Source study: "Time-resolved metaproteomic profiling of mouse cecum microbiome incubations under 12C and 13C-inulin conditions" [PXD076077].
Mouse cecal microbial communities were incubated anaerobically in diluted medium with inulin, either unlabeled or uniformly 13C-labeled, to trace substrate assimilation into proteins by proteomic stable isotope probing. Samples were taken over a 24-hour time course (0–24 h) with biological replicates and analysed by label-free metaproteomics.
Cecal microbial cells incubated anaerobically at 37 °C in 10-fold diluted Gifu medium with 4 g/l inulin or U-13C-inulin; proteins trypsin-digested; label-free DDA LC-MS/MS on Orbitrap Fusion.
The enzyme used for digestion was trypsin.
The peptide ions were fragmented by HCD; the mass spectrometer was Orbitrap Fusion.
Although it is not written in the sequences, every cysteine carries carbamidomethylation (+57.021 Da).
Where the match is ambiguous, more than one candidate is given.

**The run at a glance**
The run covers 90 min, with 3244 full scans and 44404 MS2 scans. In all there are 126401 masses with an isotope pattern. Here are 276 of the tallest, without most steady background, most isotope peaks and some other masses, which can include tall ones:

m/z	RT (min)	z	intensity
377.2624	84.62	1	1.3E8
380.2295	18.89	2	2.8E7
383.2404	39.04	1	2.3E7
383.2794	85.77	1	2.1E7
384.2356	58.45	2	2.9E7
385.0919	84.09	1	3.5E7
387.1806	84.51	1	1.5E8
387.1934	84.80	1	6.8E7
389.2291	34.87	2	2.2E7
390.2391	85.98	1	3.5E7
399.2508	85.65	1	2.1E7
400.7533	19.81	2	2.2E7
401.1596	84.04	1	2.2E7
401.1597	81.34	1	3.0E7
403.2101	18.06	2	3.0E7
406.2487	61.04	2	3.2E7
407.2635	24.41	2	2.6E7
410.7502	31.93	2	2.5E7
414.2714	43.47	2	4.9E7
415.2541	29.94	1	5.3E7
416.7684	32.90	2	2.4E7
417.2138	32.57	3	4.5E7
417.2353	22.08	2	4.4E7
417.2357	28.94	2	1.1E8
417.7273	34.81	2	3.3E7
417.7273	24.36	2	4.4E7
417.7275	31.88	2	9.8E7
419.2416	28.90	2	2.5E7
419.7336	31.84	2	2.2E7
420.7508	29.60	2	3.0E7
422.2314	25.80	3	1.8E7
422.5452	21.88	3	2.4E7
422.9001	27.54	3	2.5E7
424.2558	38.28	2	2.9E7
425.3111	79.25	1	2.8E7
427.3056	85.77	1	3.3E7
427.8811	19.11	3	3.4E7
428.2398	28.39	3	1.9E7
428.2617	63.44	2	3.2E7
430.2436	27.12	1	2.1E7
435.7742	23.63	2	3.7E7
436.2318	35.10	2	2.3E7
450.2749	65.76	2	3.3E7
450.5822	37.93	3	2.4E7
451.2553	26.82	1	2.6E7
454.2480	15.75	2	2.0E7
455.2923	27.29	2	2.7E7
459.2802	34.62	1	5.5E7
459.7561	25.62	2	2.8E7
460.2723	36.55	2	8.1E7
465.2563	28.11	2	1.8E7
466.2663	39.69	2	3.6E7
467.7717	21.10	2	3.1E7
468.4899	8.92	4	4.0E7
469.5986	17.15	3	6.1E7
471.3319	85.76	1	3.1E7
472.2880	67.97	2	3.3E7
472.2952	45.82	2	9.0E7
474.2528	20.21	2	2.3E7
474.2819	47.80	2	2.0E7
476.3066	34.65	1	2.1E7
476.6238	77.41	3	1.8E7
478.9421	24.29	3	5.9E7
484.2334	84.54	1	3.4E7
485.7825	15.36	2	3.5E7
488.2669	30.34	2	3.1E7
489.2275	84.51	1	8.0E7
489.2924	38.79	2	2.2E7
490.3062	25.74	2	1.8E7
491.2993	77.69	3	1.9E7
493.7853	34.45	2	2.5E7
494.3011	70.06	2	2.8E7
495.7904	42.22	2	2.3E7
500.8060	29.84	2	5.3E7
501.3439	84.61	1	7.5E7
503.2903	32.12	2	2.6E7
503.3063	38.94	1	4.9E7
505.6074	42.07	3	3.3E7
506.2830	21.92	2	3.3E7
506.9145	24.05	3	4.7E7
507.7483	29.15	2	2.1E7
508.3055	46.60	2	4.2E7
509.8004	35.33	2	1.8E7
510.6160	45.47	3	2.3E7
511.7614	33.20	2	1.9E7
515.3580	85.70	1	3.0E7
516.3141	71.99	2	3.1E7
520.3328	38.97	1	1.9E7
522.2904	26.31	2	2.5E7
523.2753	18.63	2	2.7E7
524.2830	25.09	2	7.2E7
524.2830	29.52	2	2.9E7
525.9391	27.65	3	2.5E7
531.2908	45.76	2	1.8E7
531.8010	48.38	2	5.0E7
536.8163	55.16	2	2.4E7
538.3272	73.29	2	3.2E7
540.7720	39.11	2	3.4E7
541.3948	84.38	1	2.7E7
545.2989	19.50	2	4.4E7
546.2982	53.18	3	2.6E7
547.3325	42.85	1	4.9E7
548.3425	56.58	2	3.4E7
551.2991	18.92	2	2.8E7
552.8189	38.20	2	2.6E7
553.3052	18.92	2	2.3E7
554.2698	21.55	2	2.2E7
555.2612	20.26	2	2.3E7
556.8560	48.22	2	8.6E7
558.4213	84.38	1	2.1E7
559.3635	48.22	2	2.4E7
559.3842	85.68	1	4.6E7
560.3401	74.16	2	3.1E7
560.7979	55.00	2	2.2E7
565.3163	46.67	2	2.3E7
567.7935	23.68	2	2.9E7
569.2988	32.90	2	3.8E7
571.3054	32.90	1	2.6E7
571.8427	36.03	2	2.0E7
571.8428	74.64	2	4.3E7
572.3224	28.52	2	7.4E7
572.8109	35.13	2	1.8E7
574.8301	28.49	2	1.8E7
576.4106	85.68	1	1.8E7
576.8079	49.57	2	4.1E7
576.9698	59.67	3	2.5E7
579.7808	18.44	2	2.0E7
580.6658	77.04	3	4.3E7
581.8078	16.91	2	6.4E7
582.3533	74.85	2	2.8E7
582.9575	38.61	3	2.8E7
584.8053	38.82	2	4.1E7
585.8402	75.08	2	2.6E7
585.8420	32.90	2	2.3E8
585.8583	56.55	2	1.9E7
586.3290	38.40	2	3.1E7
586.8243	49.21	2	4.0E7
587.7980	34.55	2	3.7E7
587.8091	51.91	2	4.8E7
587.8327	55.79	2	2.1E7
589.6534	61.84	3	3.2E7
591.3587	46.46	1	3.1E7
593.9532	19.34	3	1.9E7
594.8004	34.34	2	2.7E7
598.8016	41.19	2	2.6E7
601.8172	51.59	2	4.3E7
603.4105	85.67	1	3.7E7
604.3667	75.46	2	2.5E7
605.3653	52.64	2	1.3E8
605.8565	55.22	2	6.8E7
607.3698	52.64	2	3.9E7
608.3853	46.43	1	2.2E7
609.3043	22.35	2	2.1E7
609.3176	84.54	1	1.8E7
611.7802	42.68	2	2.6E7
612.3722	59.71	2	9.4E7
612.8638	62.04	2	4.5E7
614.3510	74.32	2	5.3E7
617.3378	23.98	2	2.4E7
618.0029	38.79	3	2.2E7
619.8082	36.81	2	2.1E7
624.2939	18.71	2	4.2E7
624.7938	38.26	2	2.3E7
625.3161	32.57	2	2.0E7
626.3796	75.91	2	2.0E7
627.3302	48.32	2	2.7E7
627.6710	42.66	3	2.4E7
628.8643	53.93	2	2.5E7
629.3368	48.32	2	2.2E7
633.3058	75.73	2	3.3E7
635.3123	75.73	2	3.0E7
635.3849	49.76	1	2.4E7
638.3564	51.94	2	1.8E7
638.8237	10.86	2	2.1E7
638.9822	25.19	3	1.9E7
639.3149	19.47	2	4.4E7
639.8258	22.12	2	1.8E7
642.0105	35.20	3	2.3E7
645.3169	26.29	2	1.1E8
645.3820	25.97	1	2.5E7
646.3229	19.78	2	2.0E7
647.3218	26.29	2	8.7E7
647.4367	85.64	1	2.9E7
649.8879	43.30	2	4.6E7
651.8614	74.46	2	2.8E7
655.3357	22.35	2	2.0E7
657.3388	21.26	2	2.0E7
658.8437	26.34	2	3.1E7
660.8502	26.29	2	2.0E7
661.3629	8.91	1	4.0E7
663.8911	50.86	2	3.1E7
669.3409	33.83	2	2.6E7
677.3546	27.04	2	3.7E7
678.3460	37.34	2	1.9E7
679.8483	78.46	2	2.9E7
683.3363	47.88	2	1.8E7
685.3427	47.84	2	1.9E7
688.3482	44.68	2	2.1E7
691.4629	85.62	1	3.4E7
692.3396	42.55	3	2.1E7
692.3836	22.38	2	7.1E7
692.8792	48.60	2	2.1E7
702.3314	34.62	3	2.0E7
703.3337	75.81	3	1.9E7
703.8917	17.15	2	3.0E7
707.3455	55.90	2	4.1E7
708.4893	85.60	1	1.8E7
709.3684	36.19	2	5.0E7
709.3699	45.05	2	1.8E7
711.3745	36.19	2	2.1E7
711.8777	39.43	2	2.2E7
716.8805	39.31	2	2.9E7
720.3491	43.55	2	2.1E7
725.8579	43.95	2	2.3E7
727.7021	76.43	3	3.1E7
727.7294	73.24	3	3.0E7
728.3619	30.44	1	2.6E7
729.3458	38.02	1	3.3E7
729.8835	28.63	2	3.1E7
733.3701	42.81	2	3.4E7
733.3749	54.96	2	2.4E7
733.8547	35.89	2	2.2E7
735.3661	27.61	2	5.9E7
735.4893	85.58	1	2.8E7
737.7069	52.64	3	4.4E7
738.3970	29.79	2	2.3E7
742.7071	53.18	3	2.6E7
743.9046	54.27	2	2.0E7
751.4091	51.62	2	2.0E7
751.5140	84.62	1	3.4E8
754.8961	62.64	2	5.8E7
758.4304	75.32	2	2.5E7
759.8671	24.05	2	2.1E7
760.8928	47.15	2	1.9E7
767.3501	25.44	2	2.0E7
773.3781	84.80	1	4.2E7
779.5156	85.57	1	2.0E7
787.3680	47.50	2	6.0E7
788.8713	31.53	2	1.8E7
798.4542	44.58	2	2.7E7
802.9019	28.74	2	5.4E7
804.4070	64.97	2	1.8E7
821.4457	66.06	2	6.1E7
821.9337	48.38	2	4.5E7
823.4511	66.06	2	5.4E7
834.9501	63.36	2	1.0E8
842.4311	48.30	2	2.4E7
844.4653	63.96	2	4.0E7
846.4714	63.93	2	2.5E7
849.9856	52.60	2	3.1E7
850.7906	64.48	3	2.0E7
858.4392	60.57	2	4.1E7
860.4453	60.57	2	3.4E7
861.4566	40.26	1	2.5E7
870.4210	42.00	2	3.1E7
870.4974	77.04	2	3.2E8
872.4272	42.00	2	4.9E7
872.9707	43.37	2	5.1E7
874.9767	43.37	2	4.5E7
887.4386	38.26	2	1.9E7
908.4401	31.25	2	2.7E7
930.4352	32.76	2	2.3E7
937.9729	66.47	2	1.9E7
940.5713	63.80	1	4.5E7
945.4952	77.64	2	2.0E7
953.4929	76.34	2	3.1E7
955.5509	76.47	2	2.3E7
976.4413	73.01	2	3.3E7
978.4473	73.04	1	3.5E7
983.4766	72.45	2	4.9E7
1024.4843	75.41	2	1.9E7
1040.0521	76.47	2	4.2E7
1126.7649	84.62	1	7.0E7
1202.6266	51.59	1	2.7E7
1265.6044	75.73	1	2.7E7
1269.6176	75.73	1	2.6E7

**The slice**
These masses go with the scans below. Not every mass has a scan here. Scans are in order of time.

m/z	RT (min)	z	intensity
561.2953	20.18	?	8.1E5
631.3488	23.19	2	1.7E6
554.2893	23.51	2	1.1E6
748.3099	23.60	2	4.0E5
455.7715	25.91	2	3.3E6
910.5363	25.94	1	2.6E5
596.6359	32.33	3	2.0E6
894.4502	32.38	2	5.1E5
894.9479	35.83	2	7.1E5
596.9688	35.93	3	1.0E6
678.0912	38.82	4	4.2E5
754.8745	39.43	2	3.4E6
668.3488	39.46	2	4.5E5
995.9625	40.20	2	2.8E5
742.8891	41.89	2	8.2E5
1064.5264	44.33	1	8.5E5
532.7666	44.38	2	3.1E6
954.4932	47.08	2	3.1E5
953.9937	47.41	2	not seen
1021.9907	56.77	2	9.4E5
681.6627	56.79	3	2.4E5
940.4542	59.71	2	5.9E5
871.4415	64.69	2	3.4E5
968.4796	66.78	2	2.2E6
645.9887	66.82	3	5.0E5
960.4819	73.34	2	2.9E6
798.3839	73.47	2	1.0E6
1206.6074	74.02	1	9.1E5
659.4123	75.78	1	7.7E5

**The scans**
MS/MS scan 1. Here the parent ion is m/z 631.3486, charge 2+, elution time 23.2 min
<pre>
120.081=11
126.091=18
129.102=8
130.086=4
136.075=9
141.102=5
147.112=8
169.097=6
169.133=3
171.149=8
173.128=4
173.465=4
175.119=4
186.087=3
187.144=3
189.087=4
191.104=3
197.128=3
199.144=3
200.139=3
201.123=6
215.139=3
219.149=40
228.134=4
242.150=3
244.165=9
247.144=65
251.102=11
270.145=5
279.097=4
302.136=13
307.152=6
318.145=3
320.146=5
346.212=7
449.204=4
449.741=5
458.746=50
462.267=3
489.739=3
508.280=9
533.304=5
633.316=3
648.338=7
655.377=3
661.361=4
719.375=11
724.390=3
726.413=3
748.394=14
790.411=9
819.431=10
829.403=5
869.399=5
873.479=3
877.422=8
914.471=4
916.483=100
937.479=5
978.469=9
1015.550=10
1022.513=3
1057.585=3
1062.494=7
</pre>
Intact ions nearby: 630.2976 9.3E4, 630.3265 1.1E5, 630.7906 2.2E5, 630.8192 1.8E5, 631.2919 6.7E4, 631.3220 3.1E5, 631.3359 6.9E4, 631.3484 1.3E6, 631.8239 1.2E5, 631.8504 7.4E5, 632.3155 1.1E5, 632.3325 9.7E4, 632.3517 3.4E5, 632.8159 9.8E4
What each peak is:
ion	m/z
y(1) +R	175.12
y(4) +TVS	462.27
y(5) +A	533.30
y(6) +Q	661.36
y(7) +S	748.39
y(8) +A	819.43
y(9) +P	916.48
y(9)^2+	458.75
y(10) +V	1015.55
y(10)^2+	508.28
b(2) +VF	247.14
b(3) +V	346.21
y(9)-H2O^2+	449.74
a(2)	219.15
int. PA-CO	141.10
int. PA	169.10
int. VP-CO	169.13
int. TV-CO	173.13
int. VP	197.13
int. TV	201.12
F immonium	120.08
Possible identities:
#1 VFVPASQATVSR | confident, 99%

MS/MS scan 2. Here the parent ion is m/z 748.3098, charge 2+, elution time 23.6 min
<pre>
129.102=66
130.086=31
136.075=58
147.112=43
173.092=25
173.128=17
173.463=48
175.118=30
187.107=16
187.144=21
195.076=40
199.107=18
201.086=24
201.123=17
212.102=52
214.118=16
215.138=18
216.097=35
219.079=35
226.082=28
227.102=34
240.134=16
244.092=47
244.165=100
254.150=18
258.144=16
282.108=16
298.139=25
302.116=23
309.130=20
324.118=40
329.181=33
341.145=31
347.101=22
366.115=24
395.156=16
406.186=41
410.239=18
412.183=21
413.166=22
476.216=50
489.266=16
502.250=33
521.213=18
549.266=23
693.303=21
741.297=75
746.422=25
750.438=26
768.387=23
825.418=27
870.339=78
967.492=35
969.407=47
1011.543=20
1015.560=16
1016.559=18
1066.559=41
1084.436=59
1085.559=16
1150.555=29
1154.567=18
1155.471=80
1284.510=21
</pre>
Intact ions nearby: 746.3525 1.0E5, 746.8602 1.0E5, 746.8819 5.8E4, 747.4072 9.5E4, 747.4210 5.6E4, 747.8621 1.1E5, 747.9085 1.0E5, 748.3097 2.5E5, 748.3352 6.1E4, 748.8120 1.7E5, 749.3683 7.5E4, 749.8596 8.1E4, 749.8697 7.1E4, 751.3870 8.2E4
What each peak is:
ion	m/z
y(1) +R	175.12
y(3) +AC	406.19
y(4) +D	521.21
y(6) +GY	741.30
y(7) +E	870.34
y(8) +V	969.41
y(9) +D	1084.44
y(10) +A	1155.47
y(11) +E	1284.51
b(2) +NP	212.10
b(3) +E	341.15
b(4) +A	412.18
b(2)-NH3	195.08
b(3)-NH3	324.12
b(4)-NH3	395.16
int. PEA	298.14
int. DAC	347.10
int. PEAD	413.17
Y immonium	136.08
Possible identities:
#1 NPEADVEGYDACR | confident, 99%

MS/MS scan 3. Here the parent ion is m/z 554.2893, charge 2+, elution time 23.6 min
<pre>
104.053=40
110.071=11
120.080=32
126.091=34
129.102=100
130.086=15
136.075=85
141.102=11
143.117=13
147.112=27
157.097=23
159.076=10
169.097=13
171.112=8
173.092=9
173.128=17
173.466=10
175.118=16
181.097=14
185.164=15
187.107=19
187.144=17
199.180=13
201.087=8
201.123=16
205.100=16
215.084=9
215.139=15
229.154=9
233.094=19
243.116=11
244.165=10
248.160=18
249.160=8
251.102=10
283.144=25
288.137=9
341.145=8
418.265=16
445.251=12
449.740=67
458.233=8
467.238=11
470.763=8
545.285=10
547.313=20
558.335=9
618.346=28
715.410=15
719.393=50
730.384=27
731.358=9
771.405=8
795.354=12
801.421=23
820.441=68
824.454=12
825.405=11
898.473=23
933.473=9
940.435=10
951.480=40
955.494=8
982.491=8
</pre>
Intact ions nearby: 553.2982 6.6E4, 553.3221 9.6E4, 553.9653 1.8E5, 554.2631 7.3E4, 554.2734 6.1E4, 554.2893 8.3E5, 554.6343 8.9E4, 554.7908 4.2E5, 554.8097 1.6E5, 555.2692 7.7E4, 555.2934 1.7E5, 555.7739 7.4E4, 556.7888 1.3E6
What each peak is:
ion	m/z
y(1) +K	147.11
y(2) +T	248.16
y(4) +GI	418.27
y(5) +E	547.31
y(6) +A	618.35
y(7) +T	719.39
y(8) +T	820.44
y(9) +M	951.48
b(2) +GV	157.10
b(3) +M	288.14
y(1)-NH3	130.09
y(9)-H2O	933.47
y(9)-H2O^2+	467.24
a(2)	129.10
p-H2O^2+	545.29
M immonium	104.05
Possible identities:
#1 GVMTTAEGITK | confident, 99%

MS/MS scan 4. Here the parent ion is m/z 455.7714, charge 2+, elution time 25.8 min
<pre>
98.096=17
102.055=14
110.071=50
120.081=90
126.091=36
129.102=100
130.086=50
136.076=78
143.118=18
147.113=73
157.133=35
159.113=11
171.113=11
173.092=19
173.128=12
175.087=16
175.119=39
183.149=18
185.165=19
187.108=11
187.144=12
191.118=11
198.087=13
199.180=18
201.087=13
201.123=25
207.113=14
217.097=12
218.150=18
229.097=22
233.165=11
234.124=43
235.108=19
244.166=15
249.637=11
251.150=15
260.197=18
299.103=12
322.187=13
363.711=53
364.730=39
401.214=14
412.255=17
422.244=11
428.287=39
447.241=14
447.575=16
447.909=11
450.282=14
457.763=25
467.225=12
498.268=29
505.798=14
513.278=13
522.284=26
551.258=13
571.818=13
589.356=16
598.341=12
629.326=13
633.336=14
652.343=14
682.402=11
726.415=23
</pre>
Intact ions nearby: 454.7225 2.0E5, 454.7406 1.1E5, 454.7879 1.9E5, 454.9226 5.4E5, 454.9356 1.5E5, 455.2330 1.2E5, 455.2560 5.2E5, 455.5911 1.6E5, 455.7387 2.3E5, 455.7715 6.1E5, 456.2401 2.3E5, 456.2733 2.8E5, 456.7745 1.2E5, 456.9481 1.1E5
What each peak is:
ion	m/z
y(1) +K	147.11
y(2) +I	260.20
y(5) +ESI	589.36
y(6) +H	726.42
y(6)^2+	363.71
b(3) +ALH	322.19
y(1)-H2O	129.10
y(1)-NH3	130.09
b(6)-H2O	633.34
a(2)	157.13
int. LHES	467.23
E immonium	102.06
H immonium	110.07
Possible identities:
#1 ALHESIIK | fairly confident, 85%

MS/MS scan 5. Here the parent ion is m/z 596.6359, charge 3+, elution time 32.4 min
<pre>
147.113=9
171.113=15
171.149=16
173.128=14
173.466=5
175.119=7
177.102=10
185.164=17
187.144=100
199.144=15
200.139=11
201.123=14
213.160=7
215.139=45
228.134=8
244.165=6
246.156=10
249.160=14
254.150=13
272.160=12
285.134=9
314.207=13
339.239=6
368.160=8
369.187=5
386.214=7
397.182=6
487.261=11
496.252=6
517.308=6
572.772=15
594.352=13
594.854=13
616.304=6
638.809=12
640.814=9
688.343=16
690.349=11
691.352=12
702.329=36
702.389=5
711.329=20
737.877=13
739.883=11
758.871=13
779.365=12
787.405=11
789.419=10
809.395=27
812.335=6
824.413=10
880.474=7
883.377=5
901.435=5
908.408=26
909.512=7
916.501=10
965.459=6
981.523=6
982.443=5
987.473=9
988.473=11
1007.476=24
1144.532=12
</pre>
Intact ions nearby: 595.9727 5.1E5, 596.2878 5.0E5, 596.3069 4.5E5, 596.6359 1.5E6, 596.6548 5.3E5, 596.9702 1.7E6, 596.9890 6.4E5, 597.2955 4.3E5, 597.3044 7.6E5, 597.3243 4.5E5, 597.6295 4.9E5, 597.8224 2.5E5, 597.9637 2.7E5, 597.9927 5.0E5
What each peak is:
ion	m/z
y(1) +R	175.12
y(3) +PN	386.21
y(4) +T	487.26
y(5) +E	616.30
y(6) +Y	779.37
y(7) +E	908.41
y(8) +V	1007.48
y(9) +H	1144.53
y(9)^2+	572.77
y(12)^2+ +STA	702.33
y(13)^2+ +I	758.87
y(14)^2+ +T	809.40
b(2) +GI	171.11
b(3) +T	272.16
y(3)-NH3	369.19
b(3)-H2O	254.15
a(3)	244.17
int. STAH	397.18
Possible identities:
#1 GITISTAHVEYETPNR | confident, 99%

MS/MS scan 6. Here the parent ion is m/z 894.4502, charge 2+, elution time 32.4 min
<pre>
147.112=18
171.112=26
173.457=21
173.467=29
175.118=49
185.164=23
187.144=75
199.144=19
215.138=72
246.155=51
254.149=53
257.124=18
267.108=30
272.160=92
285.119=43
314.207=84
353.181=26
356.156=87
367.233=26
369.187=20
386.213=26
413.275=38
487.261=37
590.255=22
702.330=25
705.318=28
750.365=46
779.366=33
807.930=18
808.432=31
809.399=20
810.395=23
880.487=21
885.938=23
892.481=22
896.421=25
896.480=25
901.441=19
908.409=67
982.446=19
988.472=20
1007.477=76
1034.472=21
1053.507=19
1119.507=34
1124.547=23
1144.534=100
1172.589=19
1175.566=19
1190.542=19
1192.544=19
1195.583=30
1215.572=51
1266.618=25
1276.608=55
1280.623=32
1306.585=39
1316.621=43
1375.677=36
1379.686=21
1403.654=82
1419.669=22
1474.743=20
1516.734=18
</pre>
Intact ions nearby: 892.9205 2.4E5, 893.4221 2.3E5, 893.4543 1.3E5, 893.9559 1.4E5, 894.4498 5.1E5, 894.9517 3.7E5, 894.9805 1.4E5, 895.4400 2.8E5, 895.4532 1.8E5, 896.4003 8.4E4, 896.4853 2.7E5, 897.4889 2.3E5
Same neutral mass as scan 5, in a different charge state and at about the same time. Shared peaks include that scan's y(3), y(4), y(6), y(7), y(8), y(9), y(12)^2+ and y(14)^2+.
What each peak is:
ion	m/z
y(1) +R	175.12
y(3) +PN	386.21
y(4) +T	487.26
y(6) +YE	779.37
y(7) +E	908.41
y(8) +V	1007.48
y(9) +H	1144.53
y(10) +A	1215.57
y(11) +T	1316.62
y(12) +S	1403.65
y(12)^2+	702.33
y(13) +I	1516.73
y(14)^2+ +T	809.40
b(2) +GI	171.11
b(3) +T	272.16
b(9)	880.49
b(11) +EY	1172.59
b(14)^2+ +ETP	750.37
y(3)-NH3	369.19
b(3)-H2O	254.15
b(4)-H2O	367.23
p-NH3^2+	885.94
int. IT-CO	187.14
int. IT	215.14
Possible identities:
#1 GITISTAHVEYETPNR | confident, 99%

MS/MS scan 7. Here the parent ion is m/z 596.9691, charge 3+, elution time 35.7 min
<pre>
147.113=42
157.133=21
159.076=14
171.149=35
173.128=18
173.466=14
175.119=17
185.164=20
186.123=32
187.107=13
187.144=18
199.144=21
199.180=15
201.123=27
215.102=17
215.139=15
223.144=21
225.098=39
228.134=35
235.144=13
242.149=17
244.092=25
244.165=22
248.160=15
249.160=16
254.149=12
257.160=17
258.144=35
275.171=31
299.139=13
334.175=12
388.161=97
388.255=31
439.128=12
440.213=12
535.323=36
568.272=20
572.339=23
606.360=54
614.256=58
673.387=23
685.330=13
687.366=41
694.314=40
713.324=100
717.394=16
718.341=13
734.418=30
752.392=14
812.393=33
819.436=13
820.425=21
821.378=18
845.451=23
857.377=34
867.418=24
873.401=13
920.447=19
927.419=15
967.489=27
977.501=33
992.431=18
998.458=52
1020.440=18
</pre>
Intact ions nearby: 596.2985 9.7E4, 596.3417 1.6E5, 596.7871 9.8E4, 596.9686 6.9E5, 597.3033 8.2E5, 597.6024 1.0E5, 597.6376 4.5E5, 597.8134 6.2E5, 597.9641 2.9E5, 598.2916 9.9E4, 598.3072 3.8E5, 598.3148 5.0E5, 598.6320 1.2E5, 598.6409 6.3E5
What each peak is:
ion	m/z
y(1) +K	147.11
y(2) +Q	275.17
y(3) +I	388.26
y(4) +F	535.32
y(5) +A	606.36
y(6) +Q	734.42
y(8) +DQ	977.50
b(2) +SH	225.10
b(3) +Y	388.16
b(5) +PE	614.26
b(6) +V	713.32
b(7) +V	812.39
b(8) +D	927.42
y(2)-H2O	257.16
y(2)-NH3	258.14
y(6)-NH3	717.39
y(7)-NH3	845.45
a(6)	685.33
int. VV-CO	171.15
int. VD-CO	187.11
int. VV	199.14
int. VD	215.10
int. IQ	242.15
int. DQ	244.09
Possible identities:
#1 SHYPEVVDQQAFIQK | confident, 99%

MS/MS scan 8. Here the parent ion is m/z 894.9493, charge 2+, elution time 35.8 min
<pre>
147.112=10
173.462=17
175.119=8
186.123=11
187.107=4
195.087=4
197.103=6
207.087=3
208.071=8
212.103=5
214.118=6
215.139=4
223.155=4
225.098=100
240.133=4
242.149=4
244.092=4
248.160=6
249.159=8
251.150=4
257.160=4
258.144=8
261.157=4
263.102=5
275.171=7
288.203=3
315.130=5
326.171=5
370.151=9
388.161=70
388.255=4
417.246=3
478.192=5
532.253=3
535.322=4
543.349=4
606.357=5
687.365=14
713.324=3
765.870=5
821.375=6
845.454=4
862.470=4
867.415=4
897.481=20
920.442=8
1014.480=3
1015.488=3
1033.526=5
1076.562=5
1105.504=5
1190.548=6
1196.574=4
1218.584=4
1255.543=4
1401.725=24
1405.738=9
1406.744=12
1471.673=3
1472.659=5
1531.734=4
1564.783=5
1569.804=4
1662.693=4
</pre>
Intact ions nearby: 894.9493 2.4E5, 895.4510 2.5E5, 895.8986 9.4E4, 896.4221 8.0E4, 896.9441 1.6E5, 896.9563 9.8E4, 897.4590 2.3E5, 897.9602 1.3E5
The same neutral mass as scan 7, in a different charge state and at about the same time. Shared peaks include that scan's b(2), b(3), b(6), y(1), y(2), y(3), y(4) and y(5).
What each peak is:
ion	m/z
y(1) +K	147.11
y(2) +Q	275.17
y(3) +I	388.26
y(4) +F	535.32
y(5) +A	606.36
y(7) +QQ	862.47
y(9) +VD	1076.56
y(12) +PEV	1401.73
y(13) +Y	1564.78
b(2) +SH	225.10
b(3) +Y	388.16
b(6) +PEV	713.32
y(2)-H2O	257.16
y(2)-NH3	258.14
y(7)-NH3	845.45
b(2)-H2O	207.09
b(3)-H2O	370.15
a(2)	197.10
int. IQ	242.15
int. DQ	244.09
int. FI	261.16
int. PEV	326.17
Possible identities:
#1 SHYPEVVDQQAFIQK | confident, 99%

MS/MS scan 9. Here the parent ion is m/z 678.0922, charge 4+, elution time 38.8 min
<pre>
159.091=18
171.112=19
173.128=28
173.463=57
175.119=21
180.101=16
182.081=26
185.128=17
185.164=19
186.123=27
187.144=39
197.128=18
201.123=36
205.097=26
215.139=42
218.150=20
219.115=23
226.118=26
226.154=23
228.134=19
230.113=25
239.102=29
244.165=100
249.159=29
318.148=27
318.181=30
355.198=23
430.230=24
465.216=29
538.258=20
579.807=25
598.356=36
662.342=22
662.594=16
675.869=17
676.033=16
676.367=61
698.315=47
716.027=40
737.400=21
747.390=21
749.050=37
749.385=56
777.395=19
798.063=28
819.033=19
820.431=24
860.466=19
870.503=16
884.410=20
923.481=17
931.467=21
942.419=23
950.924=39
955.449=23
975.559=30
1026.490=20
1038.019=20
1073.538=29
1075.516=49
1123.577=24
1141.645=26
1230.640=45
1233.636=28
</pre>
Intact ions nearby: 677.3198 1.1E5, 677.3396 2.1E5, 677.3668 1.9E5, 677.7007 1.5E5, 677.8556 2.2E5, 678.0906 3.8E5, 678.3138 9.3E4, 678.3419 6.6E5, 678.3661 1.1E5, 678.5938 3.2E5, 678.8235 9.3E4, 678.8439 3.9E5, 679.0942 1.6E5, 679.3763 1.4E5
What each peak is:
ion	m/z
y(2) +PK	244.17
y(5) +PKE	598.36
y(12)^2+	737.40
y(17)^2+	1038.02
y(18)^2+ +A	1073.54
y(18)^3+	716.03
y(19)^3+ +V	749.05
y(20)^3+ +M(ox)	798.06
b(2) +FG	205.10
b(3) +L	318.18
b(4) +M(ox)	465.22
y(2)-H2O	226.15
y(3)-H2O	355.20
int. GLM(ox)	318.15
y(19)^3+ isotope	749.39
Possible identities:
#1 FGLM(ox)VADENDKITEFQEKPKEPK | fairly confident, 90%

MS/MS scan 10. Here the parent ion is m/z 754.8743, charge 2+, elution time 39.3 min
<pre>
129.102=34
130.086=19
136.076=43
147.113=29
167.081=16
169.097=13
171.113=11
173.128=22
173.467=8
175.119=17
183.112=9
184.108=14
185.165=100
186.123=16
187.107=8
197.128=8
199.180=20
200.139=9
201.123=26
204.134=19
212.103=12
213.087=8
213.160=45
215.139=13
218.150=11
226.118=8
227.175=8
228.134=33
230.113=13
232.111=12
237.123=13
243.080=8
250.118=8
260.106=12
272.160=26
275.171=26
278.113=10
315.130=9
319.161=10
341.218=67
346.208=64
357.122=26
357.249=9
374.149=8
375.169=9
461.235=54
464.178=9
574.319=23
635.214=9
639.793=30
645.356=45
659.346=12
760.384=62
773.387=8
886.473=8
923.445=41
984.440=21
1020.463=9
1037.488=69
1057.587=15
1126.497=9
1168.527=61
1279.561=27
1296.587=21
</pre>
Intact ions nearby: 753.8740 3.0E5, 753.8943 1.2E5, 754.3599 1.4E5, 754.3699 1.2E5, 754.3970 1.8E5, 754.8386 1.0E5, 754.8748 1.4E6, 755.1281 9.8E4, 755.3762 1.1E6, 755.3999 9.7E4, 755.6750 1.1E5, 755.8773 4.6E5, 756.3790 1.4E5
What each peak is:
ion	m/z
y(1) +K	147.11
y(2) +A	218.15
y(3) +G	275.17
y(4) +A	346.21
y(5) +D	461.24
y(6) +I	574.32
y(7) +A	645.36
y(8) +D	760.38
y(9) +Y	923.45
y(10) +N	1037.49
y(11) +M	1168.53
y(12) +Q	1296.59
b(2) +IV	213.16
b(3) +Q	341.22
y(1)-H2O	129.10
y(1)-NH3	130.09
y(2)-H2O	200.14
y(2)-NH3	201.12
y(10)-NH3	1020.46
y(12)-NH3	1279.56
y(12)-H2O^2+	639.79
a(2)	185.17
int. VQ	228.13
int. QM-CO	232.11
int. NY-CO	250.12
int. QM	260.11
int. NY	278.11
int. DAGA	315.13
int. QMN	374.15
int. NYDA	464.18
Y immonium	136.08
Possible identities:
#1 IVQMNYDAIDAGAK | confident, 99%

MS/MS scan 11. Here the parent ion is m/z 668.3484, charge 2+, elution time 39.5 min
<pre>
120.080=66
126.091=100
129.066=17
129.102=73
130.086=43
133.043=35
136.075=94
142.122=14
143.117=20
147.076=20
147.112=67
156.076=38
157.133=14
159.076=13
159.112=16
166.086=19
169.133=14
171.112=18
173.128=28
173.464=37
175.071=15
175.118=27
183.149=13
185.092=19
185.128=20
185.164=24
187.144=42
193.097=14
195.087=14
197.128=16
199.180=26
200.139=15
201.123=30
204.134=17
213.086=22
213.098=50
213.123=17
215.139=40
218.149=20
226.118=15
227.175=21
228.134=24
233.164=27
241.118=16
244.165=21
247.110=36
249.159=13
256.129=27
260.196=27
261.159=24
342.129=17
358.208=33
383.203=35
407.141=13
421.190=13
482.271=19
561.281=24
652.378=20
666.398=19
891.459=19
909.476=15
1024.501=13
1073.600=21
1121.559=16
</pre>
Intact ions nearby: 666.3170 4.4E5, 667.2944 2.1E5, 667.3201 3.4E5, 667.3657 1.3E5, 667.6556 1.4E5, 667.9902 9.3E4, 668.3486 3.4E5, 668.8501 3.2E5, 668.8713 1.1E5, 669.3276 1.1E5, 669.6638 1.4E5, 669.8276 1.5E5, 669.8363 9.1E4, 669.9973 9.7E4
What each peak is:
ion	m/z
y(1) +H	156.08
y(2) +G	213.10
y(4) +GI	383.20
y(5) +V	482.27
y(7) +GL	652.38
y(9) +EQ	909.48
y(10) +D	1024.50
y(11) +P	1121.56
y(11)^2+	561.28
b(2) +LT	215.14
y(2)-H2O	195.09
y(9)-H2O	891.46
b(2)-H2O	197.13
a(2)	187.14
int. GIG	228.13
int. PDE	342.13
Possible identities:
#1 LTPDEQGLVGIGH | confident, 99%

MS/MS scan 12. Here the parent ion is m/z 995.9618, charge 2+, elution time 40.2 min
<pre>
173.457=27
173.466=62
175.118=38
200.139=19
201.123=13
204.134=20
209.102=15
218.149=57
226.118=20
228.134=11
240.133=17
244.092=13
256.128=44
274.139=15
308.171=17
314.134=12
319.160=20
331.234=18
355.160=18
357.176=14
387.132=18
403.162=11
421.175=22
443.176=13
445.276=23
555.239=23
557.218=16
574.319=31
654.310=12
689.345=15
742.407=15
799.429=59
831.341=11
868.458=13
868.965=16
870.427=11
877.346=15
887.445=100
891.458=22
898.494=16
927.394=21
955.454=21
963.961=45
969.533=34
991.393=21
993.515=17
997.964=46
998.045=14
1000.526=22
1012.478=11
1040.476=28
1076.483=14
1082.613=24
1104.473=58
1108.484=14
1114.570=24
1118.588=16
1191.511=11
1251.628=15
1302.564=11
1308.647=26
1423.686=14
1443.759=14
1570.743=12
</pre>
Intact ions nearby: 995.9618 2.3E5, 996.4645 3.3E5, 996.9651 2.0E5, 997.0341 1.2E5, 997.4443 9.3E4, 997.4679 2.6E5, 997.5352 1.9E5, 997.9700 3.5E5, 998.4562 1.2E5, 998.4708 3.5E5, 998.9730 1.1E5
What each peak is:
ion	m/z
y(2) +AK	218.15
y(3) +L	331.23
y(4) +N	445.28
y(5) +E	574.32
y(6) +D	689.35
y(8) +PT	887.45
y(9) +L	1000.53
y(10) +N	1114.57
y(11) +H	1251.63
y(12) +G	1308.65
y(13) +D	1423.69
y(14) +F	1570.74
b(3) +SSV	274.14
b(4) +M(ox)	421.18
b(8)	877.35
b(9) +N	991.39
b(10) +L	1104.47
b(12) +PT	1302.56
y(2)-H2O	200.14
y(2)-NH3	201.12
y(8)-NH3	870.43
b(3)-H2O	256.13
b(4)-CH4SO	357.18
b(4)-H2O	403.16
b(9)-CH4SO	927.39
b(10)-CH4SO	1040.48
a(10)	1076.48
p-CH4SO^2+	963.96
int. PTD	314.13
int. PTDE	443.18
int. PTDEN	557.22
Possible identities:
#1 SSVM(ox)FDGHNLPTDENLAK | confident, 99%

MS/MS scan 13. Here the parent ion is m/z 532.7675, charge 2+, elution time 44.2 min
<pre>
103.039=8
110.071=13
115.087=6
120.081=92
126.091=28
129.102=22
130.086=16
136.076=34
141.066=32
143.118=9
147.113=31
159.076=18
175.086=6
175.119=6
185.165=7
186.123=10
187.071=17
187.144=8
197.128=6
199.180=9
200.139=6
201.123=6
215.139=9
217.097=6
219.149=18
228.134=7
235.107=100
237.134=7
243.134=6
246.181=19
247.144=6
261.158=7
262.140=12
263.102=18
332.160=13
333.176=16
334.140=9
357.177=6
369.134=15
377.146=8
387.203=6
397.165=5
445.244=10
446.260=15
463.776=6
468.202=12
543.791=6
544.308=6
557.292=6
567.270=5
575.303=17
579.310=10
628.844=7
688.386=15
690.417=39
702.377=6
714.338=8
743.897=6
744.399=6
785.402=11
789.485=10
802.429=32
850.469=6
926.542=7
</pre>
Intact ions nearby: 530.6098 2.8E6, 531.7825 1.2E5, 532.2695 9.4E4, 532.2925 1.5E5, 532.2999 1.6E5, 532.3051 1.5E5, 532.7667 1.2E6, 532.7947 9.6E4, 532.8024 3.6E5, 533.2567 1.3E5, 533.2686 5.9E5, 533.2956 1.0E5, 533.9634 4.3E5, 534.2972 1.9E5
What each peak is:
ion	m/z
y(1) +K	147.11
y(2) +D	262.14
y(3) +A	333.18
y(4) +I	446.26
y(5) +E	575.30
y(6) +L	688.39
y(7) +N	802.43
b(2) +DF	263.10
b(3) +N	377.15
y(1)-H2O	129.10
y(1)-NH3	130.09
y(5)-H2O	557.29
y(7)-NH3	785.40
b(6)-H2O	714.34
a(2)	235.11
int. AD-CO	159.08
int. AD	187.07
int. NL-CO	200.14
int. LE-CO	215.14
int. NL	228.13
int. LE	243.13
int. NLE	357.18
F immonium	120.08
Possible identities:
#1 DFNLEIADK | confident, 99%

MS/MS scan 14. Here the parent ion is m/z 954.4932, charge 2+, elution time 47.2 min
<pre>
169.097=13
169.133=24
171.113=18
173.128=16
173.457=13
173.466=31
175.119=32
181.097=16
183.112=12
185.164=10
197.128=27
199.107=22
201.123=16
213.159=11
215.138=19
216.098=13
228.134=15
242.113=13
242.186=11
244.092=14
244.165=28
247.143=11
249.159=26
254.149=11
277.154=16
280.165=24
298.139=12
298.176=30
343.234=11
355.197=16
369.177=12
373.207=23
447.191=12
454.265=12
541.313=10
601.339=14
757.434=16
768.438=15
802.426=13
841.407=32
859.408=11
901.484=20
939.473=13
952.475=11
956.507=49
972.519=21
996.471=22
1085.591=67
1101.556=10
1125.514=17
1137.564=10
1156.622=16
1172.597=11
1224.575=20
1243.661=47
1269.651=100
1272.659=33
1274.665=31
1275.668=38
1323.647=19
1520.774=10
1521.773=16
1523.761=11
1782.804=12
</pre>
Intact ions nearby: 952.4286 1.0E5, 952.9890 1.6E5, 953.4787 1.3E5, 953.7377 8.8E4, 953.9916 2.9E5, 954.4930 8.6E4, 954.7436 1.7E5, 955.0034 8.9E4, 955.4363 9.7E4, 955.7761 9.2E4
What each peak is:
ion	m/z
y(1) +R	175.12
y(8)	859.41
y(9) +H	996.47
y(10) +E	1125.51
y(11) +V	1224.58
y(12) +V	1323.65
y(14) +SI	1523.76
Possible identities:
#1 LPTASIVVEHAAGEVCPR picked at isotope +2 | leaning, 75%

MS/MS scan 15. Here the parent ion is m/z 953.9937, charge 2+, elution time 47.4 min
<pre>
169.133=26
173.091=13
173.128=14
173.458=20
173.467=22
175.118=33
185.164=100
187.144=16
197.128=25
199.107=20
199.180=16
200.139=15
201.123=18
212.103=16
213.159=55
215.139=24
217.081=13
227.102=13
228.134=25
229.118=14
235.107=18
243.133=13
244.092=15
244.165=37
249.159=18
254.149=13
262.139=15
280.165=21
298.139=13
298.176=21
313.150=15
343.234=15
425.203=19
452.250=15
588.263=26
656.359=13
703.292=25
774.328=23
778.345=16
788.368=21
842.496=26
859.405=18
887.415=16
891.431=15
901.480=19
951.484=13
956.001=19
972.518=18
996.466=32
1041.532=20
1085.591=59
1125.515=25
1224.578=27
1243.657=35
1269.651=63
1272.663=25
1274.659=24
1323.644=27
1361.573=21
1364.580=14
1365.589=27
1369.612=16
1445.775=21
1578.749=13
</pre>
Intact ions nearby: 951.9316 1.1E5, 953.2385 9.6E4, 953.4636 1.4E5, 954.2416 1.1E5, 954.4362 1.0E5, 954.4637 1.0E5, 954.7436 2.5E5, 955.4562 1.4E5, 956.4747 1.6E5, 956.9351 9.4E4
What each peak is:
ion	m/z
y(1) +R	175.12
y(7)	788.37
y(8) +A	859.41
y(9) +H	996.47
y(10) +E	1125.52
y(11) +V	1224.58
y(12) +V	1323.64
b(5)-H2O	452.25
Possible identities:
#1 LPTASIVVEHAAGEVCPR picked at isotope +1 | fairly confident, 85%

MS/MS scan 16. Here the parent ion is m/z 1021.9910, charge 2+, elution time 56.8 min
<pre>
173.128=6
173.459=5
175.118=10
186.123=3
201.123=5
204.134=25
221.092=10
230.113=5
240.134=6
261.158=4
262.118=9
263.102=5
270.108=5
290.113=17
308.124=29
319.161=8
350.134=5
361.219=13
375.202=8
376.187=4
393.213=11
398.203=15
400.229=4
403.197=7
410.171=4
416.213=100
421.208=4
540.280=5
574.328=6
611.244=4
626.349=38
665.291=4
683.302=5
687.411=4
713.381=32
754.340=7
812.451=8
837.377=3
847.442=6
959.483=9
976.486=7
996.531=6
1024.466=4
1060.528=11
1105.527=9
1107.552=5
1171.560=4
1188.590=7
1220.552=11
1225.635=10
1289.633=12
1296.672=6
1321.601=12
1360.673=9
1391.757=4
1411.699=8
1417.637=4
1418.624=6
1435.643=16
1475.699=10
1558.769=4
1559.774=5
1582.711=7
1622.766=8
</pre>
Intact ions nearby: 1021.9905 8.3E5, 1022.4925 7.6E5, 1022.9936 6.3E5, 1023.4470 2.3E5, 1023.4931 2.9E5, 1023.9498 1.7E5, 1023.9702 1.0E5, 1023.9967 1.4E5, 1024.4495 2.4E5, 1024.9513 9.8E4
What each peak is:
ion	m/z
y(9)	959.48
y(10) +T	1060.53
y(11) +Q	1188.59
y(12) +T	1289.63
y(13) +A	1360.67
y(14) +D	1475.70
y(15) +F	1622.77
b(2) +YG	221.09
b(3) +S	308.12
b(4) +L	421.21
b(6) +FD	683.30
b(7) +A	754.34
y(11)-NH3	1171.56
b(3)-H2O	290.11
b(4)-H2O	403.20
b(6)-H2O	665.29
b(8)-H2O	837.38
a(4)	393.21
int. LFD	376.19
Possible identities:
#1 YGSLFDATQTMVLPLDNGT | confident, 99%

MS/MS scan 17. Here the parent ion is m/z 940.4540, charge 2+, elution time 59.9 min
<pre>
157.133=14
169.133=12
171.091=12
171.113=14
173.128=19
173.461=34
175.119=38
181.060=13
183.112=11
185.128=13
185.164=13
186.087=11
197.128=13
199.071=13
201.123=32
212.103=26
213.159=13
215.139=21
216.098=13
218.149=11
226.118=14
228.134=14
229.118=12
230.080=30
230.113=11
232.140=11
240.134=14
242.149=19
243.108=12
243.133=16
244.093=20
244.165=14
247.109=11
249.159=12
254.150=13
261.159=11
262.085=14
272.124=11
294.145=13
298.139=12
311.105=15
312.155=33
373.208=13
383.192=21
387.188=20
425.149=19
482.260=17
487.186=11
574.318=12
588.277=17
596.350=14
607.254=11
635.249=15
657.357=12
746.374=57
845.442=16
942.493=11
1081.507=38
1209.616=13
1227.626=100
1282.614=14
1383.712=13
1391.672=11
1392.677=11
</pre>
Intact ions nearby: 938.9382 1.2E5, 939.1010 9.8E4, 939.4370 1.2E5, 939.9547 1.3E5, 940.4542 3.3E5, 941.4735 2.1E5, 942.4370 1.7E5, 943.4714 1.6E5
What each peak is: none
Possible identities: no confident match

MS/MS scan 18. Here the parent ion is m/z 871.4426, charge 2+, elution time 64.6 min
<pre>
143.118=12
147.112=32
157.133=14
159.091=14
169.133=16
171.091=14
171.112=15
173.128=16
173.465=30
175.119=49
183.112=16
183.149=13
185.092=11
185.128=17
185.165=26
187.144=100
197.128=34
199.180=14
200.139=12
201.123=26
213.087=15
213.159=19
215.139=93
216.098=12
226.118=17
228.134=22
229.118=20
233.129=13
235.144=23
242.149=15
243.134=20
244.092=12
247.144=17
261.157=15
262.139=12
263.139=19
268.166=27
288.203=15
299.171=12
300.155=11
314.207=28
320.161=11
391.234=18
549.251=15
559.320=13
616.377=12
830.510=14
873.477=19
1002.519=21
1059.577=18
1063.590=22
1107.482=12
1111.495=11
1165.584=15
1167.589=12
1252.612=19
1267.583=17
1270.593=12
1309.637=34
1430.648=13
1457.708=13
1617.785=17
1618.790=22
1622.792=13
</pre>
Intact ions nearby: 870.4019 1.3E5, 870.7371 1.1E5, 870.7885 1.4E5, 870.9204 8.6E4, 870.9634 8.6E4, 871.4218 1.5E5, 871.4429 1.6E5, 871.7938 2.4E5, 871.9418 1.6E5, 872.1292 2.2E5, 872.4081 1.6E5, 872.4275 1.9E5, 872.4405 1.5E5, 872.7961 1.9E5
What each peak is:
ion	m/z
y(1) +R	175.12
y(5)	559.32
y(8) +NTV	873.48
y(9) +E	1002.52
y(10) +Y	1165.58
y(11) +S	1252.61
y(12) +G	1309.64
b(2) +LT	215.14
b(2)-H2O	197.13
b(3)-H2O	268.17
a(2)	187.14
int. VAA	242.15
int. TAF	320.16
Possible identities:
#1 LTAFGSYENTVAALER | leaning, 75%
#2 LTAFGSYENTVAAIER | doubtful, 20%
The sequence fits with Ile and with Leu.

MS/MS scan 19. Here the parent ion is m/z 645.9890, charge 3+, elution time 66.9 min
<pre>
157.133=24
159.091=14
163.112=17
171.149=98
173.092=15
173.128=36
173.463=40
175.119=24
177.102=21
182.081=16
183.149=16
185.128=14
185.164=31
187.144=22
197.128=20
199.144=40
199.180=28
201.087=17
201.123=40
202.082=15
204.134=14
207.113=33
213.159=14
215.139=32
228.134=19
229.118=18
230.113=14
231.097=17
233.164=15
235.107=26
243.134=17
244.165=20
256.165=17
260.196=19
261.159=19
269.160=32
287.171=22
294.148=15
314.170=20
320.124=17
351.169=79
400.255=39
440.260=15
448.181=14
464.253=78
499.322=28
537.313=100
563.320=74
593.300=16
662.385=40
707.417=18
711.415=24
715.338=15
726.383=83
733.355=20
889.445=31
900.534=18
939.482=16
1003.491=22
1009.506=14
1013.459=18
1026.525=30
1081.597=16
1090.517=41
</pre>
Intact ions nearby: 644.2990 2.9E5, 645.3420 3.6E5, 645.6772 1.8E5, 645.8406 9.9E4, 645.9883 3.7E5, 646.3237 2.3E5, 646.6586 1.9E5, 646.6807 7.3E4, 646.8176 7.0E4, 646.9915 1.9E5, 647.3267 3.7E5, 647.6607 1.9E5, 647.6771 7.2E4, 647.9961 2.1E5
What each peak is:
ion	m/z
y(2) +M(ox)K	294.15
y(3) +G	351.17
y(4) +L	464.25
y(5) +V	563.32
y(6) +Y	726.38
y(7) +Y	889.45
y(8) +N	1003.49
y(9) +S	1090.52
b(2) +VV	199.14
b(3) +G	256.17
b(8)	733.36
y(3)-CH4SO	287.17
y(4)-CH4SO	400.26
y(5)-CH4SO	499.32
y(6)-CH4SO	662.39
y(9)-CH4SO	1026.53
y(10)-H2O^2+	593.30
b(8)-H2O	715.34
a(2)	171.15
int. VGA	228.13
int. GFD	320.12
Possible identities:
#1 VVGAGFDSLSNYYVLGM(ox)K | confident, 99%

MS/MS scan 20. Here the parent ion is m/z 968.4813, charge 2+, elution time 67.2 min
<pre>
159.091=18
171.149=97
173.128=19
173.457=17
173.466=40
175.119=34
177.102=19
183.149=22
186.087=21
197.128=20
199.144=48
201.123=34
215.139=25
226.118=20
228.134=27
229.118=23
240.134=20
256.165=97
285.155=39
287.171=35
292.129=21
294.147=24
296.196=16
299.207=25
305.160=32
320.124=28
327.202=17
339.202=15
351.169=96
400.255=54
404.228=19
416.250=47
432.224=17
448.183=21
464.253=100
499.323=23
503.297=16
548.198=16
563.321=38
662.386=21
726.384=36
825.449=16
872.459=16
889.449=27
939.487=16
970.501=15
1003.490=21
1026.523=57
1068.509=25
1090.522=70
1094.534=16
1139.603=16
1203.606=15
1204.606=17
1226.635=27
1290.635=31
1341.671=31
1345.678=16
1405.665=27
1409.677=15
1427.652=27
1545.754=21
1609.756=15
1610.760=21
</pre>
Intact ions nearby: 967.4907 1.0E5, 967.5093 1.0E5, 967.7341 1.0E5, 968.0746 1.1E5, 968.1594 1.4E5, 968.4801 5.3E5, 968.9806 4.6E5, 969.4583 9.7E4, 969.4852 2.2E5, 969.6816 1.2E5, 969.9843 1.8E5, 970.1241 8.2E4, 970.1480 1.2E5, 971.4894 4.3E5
Same neutral mass as scan 19, at another charge and at about the same time. Shared peaks include scan 19's y(2), y(3), y(4), y(5), y(6), y(7), y(8) and y(9).
What each peak is:
ion	m/z
y(2) +M(ox)K	294.15
y(3) +G	351.17
y(4) +L	464.25
y(5) +V	563.32
y(6) +Y	726.38
y(7) +Y	889.45
y(8) +N	1003.49
y(9) +S	1090.52
y(10) +L	1203.61
y(11) +S	1290.64
y(12) +D	1405.67
y(14) +GF	1609.76
b(2) +VV	199.14
b(3) +G	256.17
b(4) +A	327.20
y(3)-CH4SO	287.17
y(4)-CH4SO	400.26
y(5)-CH4SO	499.32
y(6)-CH4SO	662.39
y(7)-CH4SO	825.45
y(8)-CH4SO	939.49
y(9)-CH4SO	1026.52
y(10)-CH4SO	1139.60
y(11)-CH4SO	1226.64
y(12)-CH4SO	1341.67
y(14)-CH4SO	1545.75
a(2)	171.15
a(4)	299.21
int. GAG	186.09
int. VGA	228.13
int. VGAG	285.16
int. GFD	320.12
y(10) isotope	1204.61
y(14) isotope	1610.76
Possible identities:
#1 VVGAGFDSLSNYYVLGM(ox)K | confident, 99%

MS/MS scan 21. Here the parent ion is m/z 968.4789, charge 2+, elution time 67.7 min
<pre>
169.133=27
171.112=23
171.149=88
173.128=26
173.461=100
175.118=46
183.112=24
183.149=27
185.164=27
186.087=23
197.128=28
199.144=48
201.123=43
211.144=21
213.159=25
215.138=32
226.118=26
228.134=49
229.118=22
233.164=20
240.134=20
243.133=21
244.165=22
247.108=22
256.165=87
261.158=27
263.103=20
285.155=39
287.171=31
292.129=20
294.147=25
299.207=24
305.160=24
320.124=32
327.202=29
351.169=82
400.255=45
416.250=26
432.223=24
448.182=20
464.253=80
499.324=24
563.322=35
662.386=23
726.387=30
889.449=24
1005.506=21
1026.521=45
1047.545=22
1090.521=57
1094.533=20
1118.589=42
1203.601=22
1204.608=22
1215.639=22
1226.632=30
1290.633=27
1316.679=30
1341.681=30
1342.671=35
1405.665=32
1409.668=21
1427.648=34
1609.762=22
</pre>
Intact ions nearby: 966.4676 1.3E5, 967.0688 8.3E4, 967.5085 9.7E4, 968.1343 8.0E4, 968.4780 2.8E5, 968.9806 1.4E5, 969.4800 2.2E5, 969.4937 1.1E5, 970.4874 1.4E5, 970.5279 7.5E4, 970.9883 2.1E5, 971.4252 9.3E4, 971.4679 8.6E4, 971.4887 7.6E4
Same neutral mass as scan 19, at another charge. The peaks in common include scan 19's b(3), y(2), y(3), y(4), y(5), y(6), y(7) and y(9).
What each peak is:
ion	m/z
y(2) +M(ox)K	294.15
y(3) +G	351.17
y(4) +L	464.25
y(5) +V	563.32
y(6) +Y	726.39
y(7) +Y	889.45
y(9) +SN	1090.52
y(10) +L	1203.60
y(11) +S	1290.63
y(12) +D	1405.67
y(14) +GF	1609.76
b(2) +VV	199.14
b(3) +G	256.17
b(4) +A	327.20
y(3)-CH4SO	287.17
y(4)-CH4SO	400.26
y(5)-CH4SO	499.32
y(6)-CH4SO	662.39
y(9)-CH4SO	1026.52
y(11)-CH4SO	1226.63
a(2)	171.15
a(4)	299.21
int. GAG	186.09
int. VGA	228.13
int. VGAG	285.16
int. GFD	320.12
y(10) isotope	1204.61
Possible identities:
#1 VVGAGFDSLSNYYVLGM(ox)K | confident, 99%

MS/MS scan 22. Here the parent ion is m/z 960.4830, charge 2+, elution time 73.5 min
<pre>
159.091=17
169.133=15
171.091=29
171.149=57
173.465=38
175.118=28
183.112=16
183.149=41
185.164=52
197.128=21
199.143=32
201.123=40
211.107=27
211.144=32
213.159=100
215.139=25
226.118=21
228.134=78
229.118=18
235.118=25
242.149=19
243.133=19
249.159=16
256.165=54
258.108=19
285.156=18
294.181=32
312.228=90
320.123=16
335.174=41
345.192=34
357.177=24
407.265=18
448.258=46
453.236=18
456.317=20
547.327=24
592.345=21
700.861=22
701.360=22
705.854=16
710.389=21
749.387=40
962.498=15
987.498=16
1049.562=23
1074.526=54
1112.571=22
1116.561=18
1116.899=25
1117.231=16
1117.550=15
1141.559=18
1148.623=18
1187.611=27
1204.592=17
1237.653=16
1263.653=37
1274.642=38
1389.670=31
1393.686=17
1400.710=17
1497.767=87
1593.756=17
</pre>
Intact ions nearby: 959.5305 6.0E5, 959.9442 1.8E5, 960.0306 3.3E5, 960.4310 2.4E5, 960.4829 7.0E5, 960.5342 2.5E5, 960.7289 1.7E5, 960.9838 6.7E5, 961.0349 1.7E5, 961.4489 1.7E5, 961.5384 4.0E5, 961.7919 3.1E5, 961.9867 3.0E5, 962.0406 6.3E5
Compared with scan 21, this peptide measures about 15.99 Da lighter. Recurring here: that scan's b(2) and b(3). Moved by the same mass: scan 21's y(3) to 335.17, y(4) to 448.26, y(5) to 547.33, y(6) to 710.39, y(9) to 1074.53.
What each peak is:
ion	m/z
y(3) +GMK	335.17
y(4) +L	448.26
y(5) +V	547.33
y(6) +Y	710.39
y(8) +NY	987.50
y(9) +S	1074.53
y(10) +L	1187.61
y(11) +S	1274.64
y(12) +D	1389.67
y(14) +GF	1593.76
b(2) +VV	199.14
b(3) +G	256.17
a(2)	171.15
int. VGA	228.13
int. VGAG	285.16
int. GFD	320.12
Possible identities:
#1 VVGAGFDSLSNYYVLGMK | confident, 99%

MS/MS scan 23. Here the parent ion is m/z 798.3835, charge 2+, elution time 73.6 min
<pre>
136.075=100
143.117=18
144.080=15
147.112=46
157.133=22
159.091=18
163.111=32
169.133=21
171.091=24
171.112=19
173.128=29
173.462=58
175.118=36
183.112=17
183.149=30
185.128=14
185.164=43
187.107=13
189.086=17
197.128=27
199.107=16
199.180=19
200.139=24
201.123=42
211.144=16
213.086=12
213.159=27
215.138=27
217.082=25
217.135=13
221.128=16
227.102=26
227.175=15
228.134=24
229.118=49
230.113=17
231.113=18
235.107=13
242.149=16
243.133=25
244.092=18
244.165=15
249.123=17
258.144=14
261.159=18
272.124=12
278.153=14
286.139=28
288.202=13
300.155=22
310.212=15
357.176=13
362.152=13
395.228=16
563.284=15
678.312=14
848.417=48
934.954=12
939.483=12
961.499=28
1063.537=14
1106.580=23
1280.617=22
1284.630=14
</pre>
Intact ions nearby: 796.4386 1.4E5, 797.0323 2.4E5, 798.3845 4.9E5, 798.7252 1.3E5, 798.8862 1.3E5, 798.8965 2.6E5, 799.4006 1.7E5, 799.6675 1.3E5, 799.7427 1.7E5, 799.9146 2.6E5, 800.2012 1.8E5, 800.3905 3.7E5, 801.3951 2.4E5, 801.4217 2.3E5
What each peak is:
ion	m/z
y(1) +K	147.11
y(2) +M	278.15
y(5) +GEV	563.28
y(6) +D	678.31
y(8) +GI	848.42
y(9) +L	961.50
y(12) +GDF	1280.62
Possible identities:
#1 SDIGDFLGIDGEVMK | fairly confident, 85%

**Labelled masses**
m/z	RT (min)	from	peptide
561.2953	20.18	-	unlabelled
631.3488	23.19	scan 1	VFVPASQATVSR
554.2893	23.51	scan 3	GVMTTAEGITK
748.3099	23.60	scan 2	NPEADVEGYDACR
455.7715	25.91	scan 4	ALHESIIK
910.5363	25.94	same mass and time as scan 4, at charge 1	ALHESIIK
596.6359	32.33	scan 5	GITISTAHVEYETPNR
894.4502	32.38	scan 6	GITISTAHVEYETPNR
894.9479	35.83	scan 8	SHYPEVVDQQAFIQK
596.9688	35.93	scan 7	SHYPEVVDQQAFIQK
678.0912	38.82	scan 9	FGLM(ox)VADENDKITEFQEKPKEPK
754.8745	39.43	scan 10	IVQMNYDAIDAGAK
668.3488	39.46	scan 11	LTPDEQGLVGIGH
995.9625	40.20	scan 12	SSVM(ox)FDGHNLPTDENLAK
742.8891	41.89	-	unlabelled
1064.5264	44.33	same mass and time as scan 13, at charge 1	DFNLEIADK
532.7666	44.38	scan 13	DFNLEIADK
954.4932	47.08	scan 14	LPTASIVVEHAAGEVCPR picked at isotope +2 (uncertain)
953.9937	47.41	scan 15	LPTASIVVEHAAGEVCPR picked at isotope +1
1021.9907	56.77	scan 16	YGSLFDATQTMVLPLDNGT
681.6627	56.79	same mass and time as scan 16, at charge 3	YGSLFDATQTMVLPLDNGT
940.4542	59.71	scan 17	unlabelled
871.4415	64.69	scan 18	LTAFGSYENTVAALER (I or L uncertain)
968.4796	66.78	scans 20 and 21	VVGAGFDSLSNYYVLGM(ox)K
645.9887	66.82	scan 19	VVGAGFDSLSNYYVLGM(ox)K
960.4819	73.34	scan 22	VVGAGFDSLSNYYVLGMK
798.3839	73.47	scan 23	SDIGDFLGIDGEVMK
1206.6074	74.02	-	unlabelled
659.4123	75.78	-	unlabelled